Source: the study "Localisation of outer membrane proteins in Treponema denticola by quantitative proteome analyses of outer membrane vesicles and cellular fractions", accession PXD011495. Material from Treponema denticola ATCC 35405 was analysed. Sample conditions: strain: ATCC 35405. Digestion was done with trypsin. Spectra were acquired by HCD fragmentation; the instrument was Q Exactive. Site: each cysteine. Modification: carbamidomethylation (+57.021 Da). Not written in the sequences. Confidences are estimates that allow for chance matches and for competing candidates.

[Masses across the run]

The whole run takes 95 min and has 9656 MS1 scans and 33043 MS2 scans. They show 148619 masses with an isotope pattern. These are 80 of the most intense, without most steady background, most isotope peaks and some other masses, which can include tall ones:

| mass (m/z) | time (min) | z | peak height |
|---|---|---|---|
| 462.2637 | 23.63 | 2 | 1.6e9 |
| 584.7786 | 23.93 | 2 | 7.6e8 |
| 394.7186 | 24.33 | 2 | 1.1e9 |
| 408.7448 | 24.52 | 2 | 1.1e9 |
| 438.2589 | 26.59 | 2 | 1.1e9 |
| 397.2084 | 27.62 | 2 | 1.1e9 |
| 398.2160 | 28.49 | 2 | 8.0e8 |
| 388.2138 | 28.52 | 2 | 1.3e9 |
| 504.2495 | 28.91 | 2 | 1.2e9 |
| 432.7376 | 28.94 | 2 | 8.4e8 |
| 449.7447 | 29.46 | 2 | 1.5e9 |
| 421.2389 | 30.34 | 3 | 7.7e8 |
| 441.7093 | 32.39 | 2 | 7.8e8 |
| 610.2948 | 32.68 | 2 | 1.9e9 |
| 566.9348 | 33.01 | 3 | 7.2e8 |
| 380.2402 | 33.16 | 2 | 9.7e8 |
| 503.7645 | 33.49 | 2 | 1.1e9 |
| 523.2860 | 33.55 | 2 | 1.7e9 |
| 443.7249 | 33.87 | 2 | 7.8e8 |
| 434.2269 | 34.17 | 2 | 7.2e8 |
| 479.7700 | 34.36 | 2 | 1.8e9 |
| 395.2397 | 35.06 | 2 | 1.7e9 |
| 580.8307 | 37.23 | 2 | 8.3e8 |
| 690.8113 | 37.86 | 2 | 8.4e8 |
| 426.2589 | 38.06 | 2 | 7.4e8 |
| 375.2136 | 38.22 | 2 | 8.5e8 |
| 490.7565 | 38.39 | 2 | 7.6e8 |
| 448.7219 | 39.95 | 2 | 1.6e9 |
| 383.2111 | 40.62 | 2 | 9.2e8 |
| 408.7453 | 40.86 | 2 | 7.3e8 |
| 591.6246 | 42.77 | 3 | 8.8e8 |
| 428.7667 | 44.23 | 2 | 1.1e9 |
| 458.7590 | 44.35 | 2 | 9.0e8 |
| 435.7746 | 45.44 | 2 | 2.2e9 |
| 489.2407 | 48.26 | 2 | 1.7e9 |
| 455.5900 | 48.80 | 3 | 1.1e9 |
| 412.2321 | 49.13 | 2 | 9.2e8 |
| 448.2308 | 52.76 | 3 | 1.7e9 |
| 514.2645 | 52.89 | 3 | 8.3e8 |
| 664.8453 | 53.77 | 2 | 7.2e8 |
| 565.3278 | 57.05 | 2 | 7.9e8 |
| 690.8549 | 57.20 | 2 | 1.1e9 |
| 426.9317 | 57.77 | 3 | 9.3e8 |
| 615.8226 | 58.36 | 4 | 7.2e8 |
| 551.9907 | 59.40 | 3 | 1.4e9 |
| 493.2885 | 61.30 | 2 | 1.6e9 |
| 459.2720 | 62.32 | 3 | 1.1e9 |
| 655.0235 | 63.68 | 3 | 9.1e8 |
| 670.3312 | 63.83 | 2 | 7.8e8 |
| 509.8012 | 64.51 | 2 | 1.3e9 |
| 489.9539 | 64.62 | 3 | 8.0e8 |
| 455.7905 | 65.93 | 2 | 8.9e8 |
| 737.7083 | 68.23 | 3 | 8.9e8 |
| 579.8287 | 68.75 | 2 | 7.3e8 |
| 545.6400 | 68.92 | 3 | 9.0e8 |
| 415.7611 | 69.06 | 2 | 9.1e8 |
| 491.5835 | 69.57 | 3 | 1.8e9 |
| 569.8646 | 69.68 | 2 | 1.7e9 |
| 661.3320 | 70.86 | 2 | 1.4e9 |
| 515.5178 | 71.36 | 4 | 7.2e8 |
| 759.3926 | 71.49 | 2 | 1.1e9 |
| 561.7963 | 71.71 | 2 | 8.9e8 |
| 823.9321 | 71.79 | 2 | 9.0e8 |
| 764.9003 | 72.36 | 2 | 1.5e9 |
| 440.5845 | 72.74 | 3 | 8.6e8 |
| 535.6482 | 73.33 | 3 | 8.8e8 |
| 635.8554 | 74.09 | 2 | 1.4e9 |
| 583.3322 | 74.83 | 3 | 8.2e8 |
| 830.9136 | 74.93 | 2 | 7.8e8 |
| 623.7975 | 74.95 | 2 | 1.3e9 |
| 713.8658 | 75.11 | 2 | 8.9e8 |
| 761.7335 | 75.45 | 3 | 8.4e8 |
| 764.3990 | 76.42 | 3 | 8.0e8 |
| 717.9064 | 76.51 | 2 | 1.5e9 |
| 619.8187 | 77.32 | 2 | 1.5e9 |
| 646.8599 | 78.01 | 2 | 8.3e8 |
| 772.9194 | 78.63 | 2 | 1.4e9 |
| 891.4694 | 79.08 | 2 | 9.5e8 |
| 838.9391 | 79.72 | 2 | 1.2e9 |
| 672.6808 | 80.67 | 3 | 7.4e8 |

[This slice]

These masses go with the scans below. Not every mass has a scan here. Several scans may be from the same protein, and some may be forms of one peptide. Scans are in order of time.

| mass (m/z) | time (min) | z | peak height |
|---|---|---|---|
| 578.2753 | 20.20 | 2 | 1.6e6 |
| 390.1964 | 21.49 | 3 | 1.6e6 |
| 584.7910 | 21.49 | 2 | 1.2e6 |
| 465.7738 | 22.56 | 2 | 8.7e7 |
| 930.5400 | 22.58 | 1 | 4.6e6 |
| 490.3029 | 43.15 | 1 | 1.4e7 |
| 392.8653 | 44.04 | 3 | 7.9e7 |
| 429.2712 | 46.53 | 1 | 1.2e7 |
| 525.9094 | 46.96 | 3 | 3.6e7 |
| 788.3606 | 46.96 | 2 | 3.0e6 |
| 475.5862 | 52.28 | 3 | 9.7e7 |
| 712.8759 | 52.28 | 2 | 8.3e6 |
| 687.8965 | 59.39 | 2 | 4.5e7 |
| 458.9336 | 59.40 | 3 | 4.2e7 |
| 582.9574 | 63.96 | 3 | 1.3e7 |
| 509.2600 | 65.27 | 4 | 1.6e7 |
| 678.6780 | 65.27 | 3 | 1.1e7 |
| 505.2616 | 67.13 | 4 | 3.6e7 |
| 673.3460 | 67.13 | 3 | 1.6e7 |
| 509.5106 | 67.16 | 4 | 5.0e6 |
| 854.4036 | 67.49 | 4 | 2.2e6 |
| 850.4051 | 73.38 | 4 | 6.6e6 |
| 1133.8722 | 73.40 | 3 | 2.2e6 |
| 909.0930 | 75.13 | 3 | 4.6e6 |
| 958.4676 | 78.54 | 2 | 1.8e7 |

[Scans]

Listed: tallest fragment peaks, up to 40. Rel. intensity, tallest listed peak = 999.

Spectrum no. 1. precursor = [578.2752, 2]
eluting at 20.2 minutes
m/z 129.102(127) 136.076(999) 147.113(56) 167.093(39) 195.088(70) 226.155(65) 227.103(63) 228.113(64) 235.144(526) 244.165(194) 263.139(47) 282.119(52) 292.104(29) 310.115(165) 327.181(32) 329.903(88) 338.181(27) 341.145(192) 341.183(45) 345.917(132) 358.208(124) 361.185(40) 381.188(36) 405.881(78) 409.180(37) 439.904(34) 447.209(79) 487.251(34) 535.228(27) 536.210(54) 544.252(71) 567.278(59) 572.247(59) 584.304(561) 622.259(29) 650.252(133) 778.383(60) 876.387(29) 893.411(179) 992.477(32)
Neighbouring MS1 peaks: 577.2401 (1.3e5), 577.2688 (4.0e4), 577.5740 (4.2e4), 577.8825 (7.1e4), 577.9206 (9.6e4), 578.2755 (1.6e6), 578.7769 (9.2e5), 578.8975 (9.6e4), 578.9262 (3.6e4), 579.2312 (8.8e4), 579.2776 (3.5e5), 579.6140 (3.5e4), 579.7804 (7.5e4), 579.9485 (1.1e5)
Assignment: YVN(+0.98)GHPENPK, probability 0.99
Matched peaks:
* 136.076 = immonium Y
* 584.304 = y5
* 235.144 = a2
* 244.165 = y2
* 341.145 = internal PEN
* 893.411 = y8
* 310.115 = internal N(+0.98)GH
* 129.102 = y1-H2O
* 358.208 = y3
* 447.209 = y8^2+
* 544.252 = a5
* 195.088 = internal GH
* 226.155 = y2-H2O
* 227.103 = internal PE
* 778.383 = y7
* 572.247 = b5
* 567.278 = y5-NH3
* 147.113 = y1
* 263.139 = b2
* 341.183 = y3-NH3
* 361.185 = y6^2+
* 167.093 = internal GH-CO
* 409.180 = internal VN(+0.98)GH
* 487.251 = y4
* 992.477 = y9
* 876.387 = y8-NH3

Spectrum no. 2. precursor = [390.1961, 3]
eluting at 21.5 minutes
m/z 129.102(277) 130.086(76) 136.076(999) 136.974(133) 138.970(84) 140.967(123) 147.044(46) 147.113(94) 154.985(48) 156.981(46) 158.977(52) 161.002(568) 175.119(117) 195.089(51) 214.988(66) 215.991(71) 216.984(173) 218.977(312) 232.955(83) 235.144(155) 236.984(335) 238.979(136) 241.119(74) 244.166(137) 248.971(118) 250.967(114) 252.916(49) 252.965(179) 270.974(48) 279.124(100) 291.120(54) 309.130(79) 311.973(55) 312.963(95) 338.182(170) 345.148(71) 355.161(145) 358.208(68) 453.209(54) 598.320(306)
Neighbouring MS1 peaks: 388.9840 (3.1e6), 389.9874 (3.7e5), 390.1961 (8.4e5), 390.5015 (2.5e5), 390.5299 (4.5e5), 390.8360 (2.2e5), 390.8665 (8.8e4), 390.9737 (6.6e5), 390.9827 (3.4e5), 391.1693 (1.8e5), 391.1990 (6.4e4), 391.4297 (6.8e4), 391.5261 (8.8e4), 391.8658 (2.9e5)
Assignment: YVNGHPE(+14.02)NPK, probability 0.40; something else, probability 0.60
Matched peaks:
* 136.076 = immonium Y
* 598.320 = y5
* 129.102 = y1-H2O
* 235.144 = a2
* 355.161 = internal PE(+14.02)N
* 244.166 = y2
* 147.113 = y1
* 309.130 = internal NGH
* 130.086 = y1-NH3
* 358.208 = y3

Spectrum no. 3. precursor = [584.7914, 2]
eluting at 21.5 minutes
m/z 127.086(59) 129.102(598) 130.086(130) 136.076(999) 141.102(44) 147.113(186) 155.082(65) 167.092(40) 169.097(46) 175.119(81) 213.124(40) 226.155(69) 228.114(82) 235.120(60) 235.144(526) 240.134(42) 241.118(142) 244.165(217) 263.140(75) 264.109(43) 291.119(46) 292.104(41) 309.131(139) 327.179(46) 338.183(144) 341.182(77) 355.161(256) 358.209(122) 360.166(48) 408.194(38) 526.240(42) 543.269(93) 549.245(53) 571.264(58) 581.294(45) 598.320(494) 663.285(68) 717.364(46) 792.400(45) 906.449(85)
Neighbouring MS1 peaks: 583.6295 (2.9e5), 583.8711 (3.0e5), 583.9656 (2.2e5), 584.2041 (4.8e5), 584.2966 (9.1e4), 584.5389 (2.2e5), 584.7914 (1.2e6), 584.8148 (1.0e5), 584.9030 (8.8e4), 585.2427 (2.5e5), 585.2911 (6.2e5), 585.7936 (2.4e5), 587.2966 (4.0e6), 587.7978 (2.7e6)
Compared with scan 1, this peptide measures about 13.03 Da heavier. The peaks in common include scan 1's b2, y1, y2 and y3. Moved by the same mass: that scan's y8 to 906.449.
Assignment: YVNGHPE(+14.02)NPK, probability 0.90
Matched peaks:
* 136.076 = immonium Y
* 129.102 = y1-H2O
* 235.144 = a2
* 598.320 = y5
* 355.161 = internal PE(+14.02)N
* 244.165 = y2
* 147.113 = y1
* 241.118 = internal PE(+14.02)
* 309.131 = internal NGH
* 130.086 = y1-NH3
* 358.209 = y3
* 543.269 = a5
* 906.449 = y8
* 341.182 = y3-NH3
* 263.140 = b2
* 226.155 = y2-H2O
* 235.120 = internal HP
* 571.264 = b5
* 717.364 = y6-H2O
* 581.294 = y5-NH3
* 792.400 = y7
* 213.124 = internal PE(+14.02)-CO

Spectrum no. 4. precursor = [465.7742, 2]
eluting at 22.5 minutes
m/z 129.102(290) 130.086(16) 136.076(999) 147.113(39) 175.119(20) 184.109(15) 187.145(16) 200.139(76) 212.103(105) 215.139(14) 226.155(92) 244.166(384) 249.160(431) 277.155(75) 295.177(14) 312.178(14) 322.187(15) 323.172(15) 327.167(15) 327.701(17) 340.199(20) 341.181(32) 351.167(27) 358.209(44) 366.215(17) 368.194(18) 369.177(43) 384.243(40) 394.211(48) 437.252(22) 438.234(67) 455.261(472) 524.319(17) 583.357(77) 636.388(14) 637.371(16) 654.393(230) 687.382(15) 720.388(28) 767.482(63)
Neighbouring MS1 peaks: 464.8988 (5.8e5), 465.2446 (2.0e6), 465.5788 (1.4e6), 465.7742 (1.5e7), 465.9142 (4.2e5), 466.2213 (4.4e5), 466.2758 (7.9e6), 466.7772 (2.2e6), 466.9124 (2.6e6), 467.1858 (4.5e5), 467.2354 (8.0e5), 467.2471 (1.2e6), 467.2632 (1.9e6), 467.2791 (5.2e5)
Assignment: YLAKPNPK, probability 0.99
Matched peaks:
* 136.076 = immonium Y
* 455.261 = y4
* 249.160 = a2
* 244.166 = y2
* 129.102 = y1-H2O
* 654.393 = y6
* 212.103 = internal PN
* 226.155 = y2-H2O
* 583.357 = y5
* 200.139 = internal AK
* 277.155 = b2
* 438.234 = y4-NH3
* 767.482 = y7
* 358.209 = y3
* 384.243 = y7^2+
* 147.113 = y1
* 341.181 = y3-NH3
* 437.252 = y4-H2O
* 340.199 = y3-H2O
* 327.701 = y6^2+
* 130.086 = y1-NH3
* 637.371 = y6-NH3
* 184.109 = internal PN-CO
* 687.382 = b6

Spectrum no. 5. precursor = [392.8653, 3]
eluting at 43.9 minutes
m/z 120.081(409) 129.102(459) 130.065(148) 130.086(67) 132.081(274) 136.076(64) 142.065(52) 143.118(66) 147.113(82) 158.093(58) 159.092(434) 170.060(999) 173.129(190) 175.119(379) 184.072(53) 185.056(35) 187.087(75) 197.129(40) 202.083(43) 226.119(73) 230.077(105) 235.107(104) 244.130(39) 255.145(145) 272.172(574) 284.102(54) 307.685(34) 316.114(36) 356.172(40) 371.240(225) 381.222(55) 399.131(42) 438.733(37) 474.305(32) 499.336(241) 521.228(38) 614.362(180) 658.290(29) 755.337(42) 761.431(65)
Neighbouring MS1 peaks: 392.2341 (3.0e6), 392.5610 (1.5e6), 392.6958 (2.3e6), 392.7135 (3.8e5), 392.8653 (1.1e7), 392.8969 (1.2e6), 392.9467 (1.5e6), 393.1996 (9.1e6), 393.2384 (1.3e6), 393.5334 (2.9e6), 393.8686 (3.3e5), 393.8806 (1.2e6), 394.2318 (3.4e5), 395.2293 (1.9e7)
Assignment: WNDFDKVPR, probability 0.99
Matched peaks:
* 272.172 = y2
* 159.092 = immonium W
* 120.081 = immonium F
* 175.119 = y1
* 499.336 = y4
* 371.240 = y3
* 614.362 = y5
* 255.145 = y2-NH3
* 230.077 = internal ND
* 761.431 = y6
* 158.093 = y1-NH3
* 381.222 = y6^2+
* 284.102 = b2-NH3
* 202.083 = internal ND-CO
* 399.131 = b3-NH3
* 197.129 = internal VP
* 244.130 = internal DK
* 438.733 = y7^2+
* 307.685 = y5^2+

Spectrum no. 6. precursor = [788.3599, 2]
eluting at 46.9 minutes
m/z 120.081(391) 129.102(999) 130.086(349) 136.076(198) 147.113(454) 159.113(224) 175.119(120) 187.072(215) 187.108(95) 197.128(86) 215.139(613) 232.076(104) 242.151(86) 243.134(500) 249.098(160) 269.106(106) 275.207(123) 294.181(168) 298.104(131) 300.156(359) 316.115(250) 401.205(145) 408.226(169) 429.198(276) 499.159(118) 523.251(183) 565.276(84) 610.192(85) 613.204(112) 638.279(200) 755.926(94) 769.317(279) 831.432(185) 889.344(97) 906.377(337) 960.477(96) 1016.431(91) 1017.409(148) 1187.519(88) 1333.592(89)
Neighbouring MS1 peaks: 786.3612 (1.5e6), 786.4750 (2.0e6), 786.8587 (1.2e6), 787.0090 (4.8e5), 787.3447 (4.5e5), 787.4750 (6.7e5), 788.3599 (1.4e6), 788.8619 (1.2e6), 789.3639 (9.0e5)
Assignment: IEGEIQHMDDNFK, probability 0.99
Matched peaks:
* 129.102 = y1-H2O
* 215.139 = a2
* 243.134 = b2
* 147.113 = y1
* 120.081 = immonium F
* 300.156 = b3
* 130.086 = y1-NH3
* 906.377 = y7
* 769.317 = y6
* 429.198 = b4
* 316.115 = internal EGE
* 187.072 = internal EG
* 638.279 = y5
* 523.251 = y4
* 408.226 = y3
* 294.181 = y2
* 1017.409 = y8-NH3
* 401.205 = a4
* 298.104 = internal EGE-H2O
* 499.159 = internal HMDD
* 269.106 = internal HM
* 889.344 = y7-NH3
* 1016.431 = y8-H2O
* 1333.592 = y11
* 242.151 = internal IQ

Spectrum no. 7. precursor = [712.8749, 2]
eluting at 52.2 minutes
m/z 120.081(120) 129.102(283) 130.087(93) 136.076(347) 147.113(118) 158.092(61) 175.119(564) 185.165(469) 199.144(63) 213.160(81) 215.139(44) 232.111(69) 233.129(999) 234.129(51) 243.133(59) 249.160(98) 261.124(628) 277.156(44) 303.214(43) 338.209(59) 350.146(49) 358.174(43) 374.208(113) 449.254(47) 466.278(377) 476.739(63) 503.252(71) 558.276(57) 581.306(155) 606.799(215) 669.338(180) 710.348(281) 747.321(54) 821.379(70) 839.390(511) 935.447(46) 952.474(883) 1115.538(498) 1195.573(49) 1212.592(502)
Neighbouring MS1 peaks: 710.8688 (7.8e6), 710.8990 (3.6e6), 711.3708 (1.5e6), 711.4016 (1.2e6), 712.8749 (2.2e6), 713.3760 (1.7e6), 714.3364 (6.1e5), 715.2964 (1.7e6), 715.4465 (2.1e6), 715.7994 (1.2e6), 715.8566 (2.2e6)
Assignment: LVPYLEEDYKR, probability 0.99
Matched peaks:
* 233.129 = internal PY-CO
* 952.474 = y7
* 261.124 = internal PY
* 175.119 = y1
* 839.390 = y6
* 1212.592 = y9
* 1115.538 = y8
* 185.165 = a2
* 466.278 = y3
* 136.076 = immonium Y
* 710.348 = y5
* 606.799 = y9^2+
* 581.306 = y4
* 374.208 = internal PYL
* 249.160 = internal YL-CO
* 213.160 = b2
* 503.252 = internal PYLE
* 821.379 = y6-H2O
* 476.739 = y7^2+
* 158.092 = y1-NH3
* 243.133 = internal LE
* 558.276 = y8^2+
* 747.321 = internal PYLEED
* 1195.573 = y9-NH3
* 449.254 = y3-NH3
* 935.447 = y7-NH3
* 277.156 = internal YL
* 215.139 = internal LE-CO
* 303.214 = y2

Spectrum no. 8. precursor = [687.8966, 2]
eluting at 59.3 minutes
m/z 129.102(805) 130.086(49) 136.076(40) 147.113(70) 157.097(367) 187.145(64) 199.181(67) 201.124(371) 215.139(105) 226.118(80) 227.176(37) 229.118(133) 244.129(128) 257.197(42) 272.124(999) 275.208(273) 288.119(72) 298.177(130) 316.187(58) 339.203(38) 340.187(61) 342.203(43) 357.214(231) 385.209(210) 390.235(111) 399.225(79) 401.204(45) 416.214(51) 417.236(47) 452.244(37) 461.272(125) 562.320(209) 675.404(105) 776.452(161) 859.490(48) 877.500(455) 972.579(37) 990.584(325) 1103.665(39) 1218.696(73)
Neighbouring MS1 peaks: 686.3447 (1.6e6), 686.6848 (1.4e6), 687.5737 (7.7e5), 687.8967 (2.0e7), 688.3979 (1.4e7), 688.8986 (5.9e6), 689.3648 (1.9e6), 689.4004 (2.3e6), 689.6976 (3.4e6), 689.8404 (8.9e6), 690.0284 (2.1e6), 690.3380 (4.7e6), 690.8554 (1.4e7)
Assignment: GVDIITTITADKK, probability 0.99
Matched peaks:
* 272.124 = b3
* 129.102 = a2
* 877.500 = y8
* 201.124 = internal DI-CO
* 157.097 = b2
* 990.584 = y9
* 275.208 = y2
* 357.214 = a4
* 385.209 = b4
* 562.320 = y5
* 776.452 = y7
* 229.118 = internal DI
* 298.177 = internal ITT-H2O
* 244.129 = a3
* 461.272 = y4
* 390.235 = y3
* 675.404 = y6
* 215.139 = internal IT
* 1218.696 = y11
* 288.119 = internal TAD
* 147.113 = y1
* 199.181 = internal II-CO
* 187.145 = internal IT-CO
* 316.187 = internal ITT
* 416.214 = internal TADK
* 130.086 = y1-NH3
* 859.490 = y8-H2O
* 417.236 = internal TTIT
* 401.204 = internal ITAD
* 342.203 = internal DII
* 257.197 = y2-H2O
* 1103.665 = y10
* 972.579 = y9-H2O
* 227.176 = internal II

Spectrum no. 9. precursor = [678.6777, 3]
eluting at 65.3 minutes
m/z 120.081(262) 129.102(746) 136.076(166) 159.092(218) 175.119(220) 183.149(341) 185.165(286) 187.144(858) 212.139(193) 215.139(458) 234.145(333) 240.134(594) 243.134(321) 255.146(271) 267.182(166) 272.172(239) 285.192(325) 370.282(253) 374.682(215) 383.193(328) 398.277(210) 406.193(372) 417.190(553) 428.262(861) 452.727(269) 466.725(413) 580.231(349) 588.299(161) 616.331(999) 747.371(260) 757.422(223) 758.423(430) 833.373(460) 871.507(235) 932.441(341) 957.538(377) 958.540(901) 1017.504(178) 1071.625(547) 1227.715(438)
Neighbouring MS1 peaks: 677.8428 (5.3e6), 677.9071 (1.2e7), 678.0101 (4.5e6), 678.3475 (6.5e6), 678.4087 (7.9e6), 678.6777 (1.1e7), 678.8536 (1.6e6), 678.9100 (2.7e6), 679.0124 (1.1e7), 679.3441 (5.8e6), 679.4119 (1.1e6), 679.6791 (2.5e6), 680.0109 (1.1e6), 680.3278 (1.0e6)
Assignment: M(+15.99)AHHSPVGVIELMPIGDSK, probability 0.90
Matched peaks:
* 616.331 = y6
* 129.102 = y1-H2O
* 417.190 = b8^2+
* 833.373 = b8
* 466.725 = b9^2+
* 406.193 = y4
* 580.231 = b5
* 932.441 = b9
* 234.145 = y2
* 383.193 = internal PIGD
* 747.371 = y7

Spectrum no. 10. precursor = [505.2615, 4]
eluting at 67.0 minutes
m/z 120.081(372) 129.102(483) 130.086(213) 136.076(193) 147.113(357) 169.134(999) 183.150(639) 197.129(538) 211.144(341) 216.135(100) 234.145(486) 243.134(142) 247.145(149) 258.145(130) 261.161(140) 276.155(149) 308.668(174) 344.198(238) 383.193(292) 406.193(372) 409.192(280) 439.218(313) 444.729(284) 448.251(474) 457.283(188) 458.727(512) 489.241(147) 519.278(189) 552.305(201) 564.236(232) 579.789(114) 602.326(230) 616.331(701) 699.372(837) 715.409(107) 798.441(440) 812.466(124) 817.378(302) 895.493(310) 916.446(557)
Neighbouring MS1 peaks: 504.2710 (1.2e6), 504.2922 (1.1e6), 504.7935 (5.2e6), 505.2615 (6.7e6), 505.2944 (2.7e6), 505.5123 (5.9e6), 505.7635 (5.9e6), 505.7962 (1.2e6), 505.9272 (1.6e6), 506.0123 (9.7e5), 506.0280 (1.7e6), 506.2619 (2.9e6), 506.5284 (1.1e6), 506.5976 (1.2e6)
Against scan 9, the neutral mass is about 15.99 Da lighter. Recurring here: that scan's y2, y4 and y6. Moved by the same mass, divided by the ion's charge: that scan's b5 to 564.236, b8 to 817.378, b8^2+ to 409.192, b9 to 916.446, b9^2+ to 458.727.
Assignment: MAHHSPVGVIELMPIGDSK, probability 0.99
Matched peaks:
* 616.331 = y6
* 916.446 = b9
* 458.727 = b9^2+
* 234.145 = y2
* 129.102 = y1-H2O
* 406.193 = y4
* 147.113 = y1
* 817.378 = b8
* 383.193 = internal PIGD
* 409.192 = b8^2+
* 564.236 = b5
* 130.086 = y1-NH3
* 519.278 = y5
* 308.668 = y6^2+
* 579.789 = b11^2+
* 216.135 = y2-H2O
Probably co-isolated: IPVFLYEK, charge 2, m/z 504.79; its peaks: b2 211.144, y2 276.155, y3 439.218, b4 457.283, y4 552.305, y5 699.372, y6 798.441, y7 895.493

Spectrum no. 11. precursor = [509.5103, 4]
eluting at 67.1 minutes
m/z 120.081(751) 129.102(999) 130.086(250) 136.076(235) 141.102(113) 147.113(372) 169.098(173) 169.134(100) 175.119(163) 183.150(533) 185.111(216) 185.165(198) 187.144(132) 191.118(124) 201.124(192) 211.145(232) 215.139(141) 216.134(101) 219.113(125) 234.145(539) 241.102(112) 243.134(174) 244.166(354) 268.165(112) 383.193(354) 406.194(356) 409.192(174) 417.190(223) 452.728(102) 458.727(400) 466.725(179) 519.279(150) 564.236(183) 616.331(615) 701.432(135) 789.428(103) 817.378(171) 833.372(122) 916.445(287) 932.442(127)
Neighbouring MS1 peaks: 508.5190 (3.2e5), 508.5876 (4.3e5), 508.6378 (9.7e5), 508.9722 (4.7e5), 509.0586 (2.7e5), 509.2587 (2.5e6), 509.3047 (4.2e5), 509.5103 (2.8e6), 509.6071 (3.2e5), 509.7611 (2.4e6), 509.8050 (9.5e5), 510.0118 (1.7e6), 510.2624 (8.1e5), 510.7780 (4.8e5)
Assignment: MAHHSPVGVIELM(+15.99)PIGDSK at M+1, probability 0.85; something else, probability 0.15
Matched peaks:
* 129.102 = y1-H2O
* 616.331 = y6
* 234.145 = y2
* 458.727 = b9^2+
* 147.113 = y1
* 406.194 = y4
* 383.193 = internal PIGD
* 916.445 = b9
* 130.086 = y1-NH3
* 564.236 = b5
* 409.192 = b8^2+
* 817.378 = b8
* 519.279 = y5
* 268.165 = internal PIG
* 216.134 = y2-H2O

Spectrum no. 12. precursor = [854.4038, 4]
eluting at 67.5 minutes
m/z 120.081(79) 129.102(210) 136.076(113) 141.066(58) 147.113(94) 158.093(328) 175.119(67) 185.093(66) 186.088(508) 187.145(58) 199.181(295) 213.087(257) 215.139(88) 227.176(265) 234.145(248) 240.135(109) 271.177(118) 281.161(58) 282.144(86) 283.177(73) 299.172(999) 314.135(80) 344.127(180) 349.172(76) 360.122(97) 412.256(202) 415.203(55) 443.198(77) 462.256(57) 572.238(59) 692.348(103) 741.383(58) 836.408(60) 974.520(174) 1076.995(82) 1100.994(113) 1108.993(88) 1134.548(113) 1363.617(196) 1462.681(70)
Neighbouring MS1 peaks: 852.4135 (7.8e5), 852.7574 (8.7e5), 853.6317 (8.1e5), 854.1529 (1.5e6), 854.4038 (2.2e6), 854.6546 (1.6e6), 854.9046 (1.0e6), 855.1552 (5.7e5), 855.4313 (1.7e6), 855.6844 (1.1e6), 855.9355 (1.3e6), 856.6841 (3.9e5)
Assignment: NAIIITPDMVEPGMHM(+15.99)NAVGGDCPGKTELDSK at M+1, probability 0.30; NAIIITPDM(+15.99)VEPGMHMNAVGGDCPGKTELDSK at M+1, probability 0.30; NAIIITPDMVEPGM(+15.99)HMNAVGGDCPGKTELDSK at M+1, probability 0.25; something else, probability 0.15
Matched peaks, taking the likeliest candidate:
* 299.172 = b3
* 186.088 = b2
* 158.093 = a2
* 199.181 = internal II-CO
* 227.176 = internal II
* 213.087 = internal PD
* 234.145 = y2
* 129.102 = y1-H2O
* 412.256 = b4
* 1363.617 = y13
* 344.127 = internal PDM
* 974.520 = y9
* 271.177 = a3
* 1134.548 = y10
* 692.348 = y6
* 147.113 = y1
* 215.139 = internal IT
* 1108.993 = y21^2+
* 282.144 = b3-NH3
* 1076.995 = y21-CH4SO^2+
* 314.135 = internal TPD
* 443.198 = internal PDMV
* 349.172 = y3
* 283.177 = internal PGK
* 1462.681 = y14
* 185.093 = internal PD-CO
* 572.238 = internal PDMVE
* 187.145 = internal IT-CO
* 281.161 = b3-H2O
* 462.256 = y4

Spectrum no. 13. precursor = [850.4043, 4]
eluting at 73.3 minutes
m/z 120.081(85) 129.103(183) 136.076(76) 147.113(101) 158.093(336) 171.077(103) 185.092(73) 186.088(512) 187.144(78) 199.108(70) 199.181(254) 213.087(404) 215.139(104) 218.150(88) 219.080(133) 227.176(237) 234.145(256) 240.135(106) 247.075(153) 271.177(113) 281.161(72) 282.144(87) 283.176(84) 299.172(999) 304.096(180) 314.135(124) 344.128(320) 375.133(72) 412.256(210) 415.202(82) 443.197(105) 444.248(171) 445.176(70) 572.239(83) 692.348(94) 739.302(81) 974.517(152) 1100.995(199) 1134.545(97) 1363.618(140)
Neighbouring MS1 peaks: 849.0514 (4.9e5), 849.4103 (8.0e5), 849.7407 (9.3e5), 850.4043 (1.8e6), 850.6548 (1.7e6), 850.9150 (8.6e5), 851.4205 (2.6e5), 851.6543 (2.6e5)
Assignment: NAIIITPDMVEPGMHMNAVGGDCPGKTELDSK at M+1, probability 0.90
Matched peaks:
* 299.172 = b3
* 186.088 = b2
* 213.087 = internal PD
* 158.093 = a2
* 344.128 = internal PDM
* 234.145 = y2
* 199.181 = internal II-CO
* 227.176 = internal II
* 412.256 = b4
* 1100.995 = y21^2+
* 129.103 = y1-H2O
* 444.248 = y4-H2O
* 247.075 = internal DM
* 974.517 = y9
* 1363.618 = y13
* 219.080 = internal DM-CO
* 314.135 = internal TPD
* 271.177 = a3
* 443.197 = internal PDMV
* 215.139 = internal IT
* 147.113 = y1
* 1134.545 = y10
* 692.348 = y6
* 282.144 = b3-NH3
* 283.176 = internal PGK
* 572.239 = internal PDMVE
* 187.144 = internal IT-CO
* 185.092 = internal PD-CO
* 281.161 = b3-H2O
* 445.176 = internal TPDM
* 199.108 = internal TP

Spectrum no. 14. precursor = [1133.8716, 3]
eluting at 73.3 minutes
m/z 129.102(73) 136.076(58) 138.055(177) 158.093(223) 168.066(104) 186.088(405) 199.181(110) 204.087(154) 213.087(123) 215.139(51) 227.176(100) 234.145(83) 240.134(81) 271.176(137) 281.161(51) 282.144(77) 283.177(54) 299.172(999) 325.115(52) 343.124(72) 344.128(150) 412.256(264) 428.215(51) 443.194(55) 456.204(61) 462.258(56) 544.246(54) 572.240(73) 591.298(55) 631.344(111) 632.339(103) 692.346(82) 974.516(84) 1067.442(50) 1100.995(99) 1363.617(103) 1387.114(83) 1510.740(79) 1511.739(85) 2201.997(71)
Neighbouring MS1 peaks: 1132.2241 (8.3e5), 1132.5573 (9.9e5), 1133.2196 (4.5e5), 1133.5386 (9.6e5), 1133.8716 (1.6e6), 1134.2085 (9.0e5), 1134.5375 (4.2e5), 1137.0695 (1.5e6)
Assignment: NAIIITPDMVEPGMHMNAVGGDCPGKTELDSK at M+2, probability 0.90
Matched peaks:
* 299.172 = b3
* 186.088 = b2
* 412.256 = b4
* 158.093 = a2
* 344.128 = internal PDM
* 271.176 = a3
* 213.087 = internal PD
* 199.181 = internal II-CO
* 1363.617 = y13
* 227.176 = internal II
* 1100.995 = y21^2+
* 974.516 = y9
* 234.145 = y2
* 692.346 = y6
* 282.144 = b3-NH3
* 572.240 = internal PDMVE
* 129.102 = y1-H2O
* 462.258 = y4
* 443.194 = internal PDMV
* 591.298 = y5
* 283.177 = internal PGK
* 281.161 = b3-H2O
* 215.139 = internal IT

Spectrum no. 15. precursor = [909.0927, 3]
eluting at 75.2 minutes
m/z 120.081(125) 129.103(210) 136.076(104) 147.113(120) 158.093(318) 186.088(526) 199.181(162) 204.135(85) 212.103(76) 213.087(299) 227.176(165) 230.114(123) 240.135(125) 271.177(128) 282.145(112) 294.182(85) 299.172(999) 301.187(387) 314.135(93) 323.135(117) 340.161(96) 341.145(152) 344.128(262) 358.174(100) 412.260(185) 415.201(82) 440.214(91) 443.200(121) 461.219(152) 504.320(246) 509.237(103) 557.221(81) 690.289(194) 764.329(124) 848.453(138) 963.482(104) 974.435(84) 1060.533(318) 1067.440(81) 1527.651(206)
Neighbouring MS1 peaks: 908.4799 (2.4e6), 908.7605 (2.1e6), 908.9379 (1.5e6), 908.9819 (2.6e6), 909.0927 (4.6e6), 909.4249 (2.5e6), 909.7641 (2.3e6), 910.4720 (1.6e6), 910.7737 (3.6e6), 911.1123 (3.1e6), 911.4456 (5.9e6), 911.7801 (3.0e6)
Assignment: NAIIITPDMVEPGMHMNAVGGDCPGK at M+1, probability 0.90
Matched peaks:
* 299.172 = b3
* 186.088 = b2
* 301.187 = y3
* 158.093 = a2
* 213.087 = internal PD
* 344.128 = internal PDM
* 129.103 = y1-H2O
* 1527.651 = y15
* 690.289 = y7
* 412.260 = b4
* 227.176 = internal II
* 199.181 = internal II-CO
* 461.219 = y4
* 271.177 = a3
* 764.329 = y15^2+
* 443.200 = internal PDMV
* 147.113 = y1
* 282.145 = b3-NH3
* 314.135 = internal TPD
* 204.135 = y2
* 974.435 = y10

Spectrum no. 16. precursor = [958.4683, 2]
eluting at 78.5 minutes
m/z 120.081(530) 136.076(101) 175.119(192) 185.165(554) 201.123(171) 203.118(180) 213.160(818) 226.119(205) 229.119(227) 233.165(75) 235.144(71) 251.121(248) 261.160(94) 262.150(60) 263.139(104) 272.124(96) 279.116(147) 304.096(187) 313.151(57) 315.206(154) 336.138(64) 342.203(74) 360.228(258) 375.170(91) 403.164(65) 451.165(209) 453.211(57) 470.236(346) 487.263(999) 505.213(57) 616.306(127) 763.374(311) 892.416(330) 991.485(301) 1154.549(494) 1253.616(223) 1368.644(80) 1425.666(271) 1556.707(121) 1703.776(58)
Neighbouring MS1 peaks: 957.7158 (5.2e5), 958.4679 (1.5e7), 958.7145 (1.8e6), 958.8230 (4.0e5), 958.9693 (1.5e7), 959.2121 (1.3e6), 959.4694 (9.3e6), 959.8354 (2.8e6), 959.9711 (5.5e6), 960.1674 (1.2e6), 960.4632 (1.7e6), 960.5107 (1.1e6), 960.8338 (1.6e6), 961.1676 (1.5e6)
Assignment: VLFMGDVYVEFEPQSR, probability 0.99
Matched peaks:
* 487.263 = y4
* 213.160 = b2
* 185.165 = a2
* 120.081 = immonium F
* 1154.549 = y9
* 470.236 = y4-NH3
* 892.416 = y7
* 763.374 = y6
* 991.485 = y8
* 1425.666 = y12
* 360.228 = b3
* 251.121 = internal FM-CO
* 229.119 = internal VE
* 1253.616 = y10
* 451.165 = internal FMGD
* 226.119 = internal PQ
* 175.119 = y1
* 304.096 = internal MGD
* 201.123 = internal VE-CO
* 279.116 = internal FM
* 616.306 = y5
* 1556.707 = y13
* 263.139 = internal VY
* 136.076 = immonium Y
* 272.124 = internal GDV
* 261.160 = internal LF
* 1368.644 = y11
* 233.165 = internal LF-CO
* 235.144 = internal VY-CO
* 403.164 = internal MGDV
* 336.138 = internal FMG
* 262.150 = y2
* 1703.776 = y14
* 313.151 = internal PQS

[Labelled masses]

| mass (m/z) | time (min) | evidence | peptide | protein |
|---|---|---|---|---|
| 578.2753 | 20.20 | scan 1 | YVN(+0.98)GHPENPK | arcB |
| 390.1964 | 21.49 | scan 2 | YVNGHPE(+14.02)NPK (only a guess) | arcB, if the peptide is right |
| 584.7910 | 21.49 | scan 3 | YVNGHPE(+14.02)NPK | arcB |
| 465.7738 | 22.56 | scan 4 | YLAKPNPK | arcB |
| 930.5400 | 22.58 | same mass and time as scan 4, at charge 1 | YLAKPNPK | arcB |
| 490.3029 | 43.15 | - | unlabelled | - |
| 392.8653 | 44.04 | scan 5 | WNDFDKVPR | arcB |
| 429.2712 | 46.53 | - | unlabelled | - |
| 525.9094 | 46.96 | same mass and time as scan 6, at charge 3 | IEGEIQHMDDNFK | arcB |
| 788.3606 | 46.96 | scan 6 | IEGEIQHMDDNFK | arcB |
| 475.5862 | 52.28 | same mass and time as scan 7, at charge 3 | LVPYLEEDYKR | arcB |
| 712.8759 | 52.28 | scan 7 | LVPYLEEDYKR | arcB |
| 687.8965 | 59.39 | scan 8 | GVDIITTITADKK | arcB |
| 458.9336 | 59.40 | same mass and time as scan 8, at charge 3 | GVDIITTITADKK | arcB |
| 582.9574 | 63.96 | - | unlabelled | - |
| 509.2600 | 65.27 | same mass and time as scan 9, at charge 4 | M(+15.99)AHHSPVGVIELMPIGDSK | arcB |
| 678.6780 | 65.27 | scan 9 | M(+15.99)AHHSPVGVIELMPIGDSK | arcB |
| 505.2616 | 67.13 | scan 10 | MAHHSPVGVIELMPIGDSK | arcB |
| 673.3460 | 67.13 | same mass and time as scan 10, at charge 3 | MAHHSPVGVIELMPIGDSK | arcB |
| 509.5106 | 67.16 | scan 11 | MAHHSPVGVIELM(+15.99)PIGDSK at M+1 | arcB |
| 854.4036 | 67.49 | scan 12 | NAIIITPDMVEPGMHM(+15.99)NAVGGDCPGKTELDSK at M+1 (site uncertain) | arcB |
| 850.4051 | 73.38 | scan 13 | NAIIITPDMVEPGMHMNAVGGDCPGKTELDSK at M+1 | arcB |
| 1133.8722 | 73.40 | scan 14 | NAIIITPDMVEPGMHMNAVGGDCPGKTELDSK at M+2 | arcB |
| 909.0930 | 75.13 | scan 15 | NAIIITPDMVEPGMHMNAVGGDCPGK at M+1 | arcB |
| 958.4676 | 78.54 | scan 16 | VLFMGDVYVEFEPQSR | arcB |

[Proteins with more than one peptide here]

- Scans 1, 3, 4, 5, 6, 7, 8, 9, 10, 11, 12, 13, 14, 15 and 16: 10 peptides of Ornithine cyclodeaminase (arcB, Q73J22). These scans cover residues 28-66, 72-81, 125-132 and 196-269 of its 339 residues. Scan 2 may belong here too.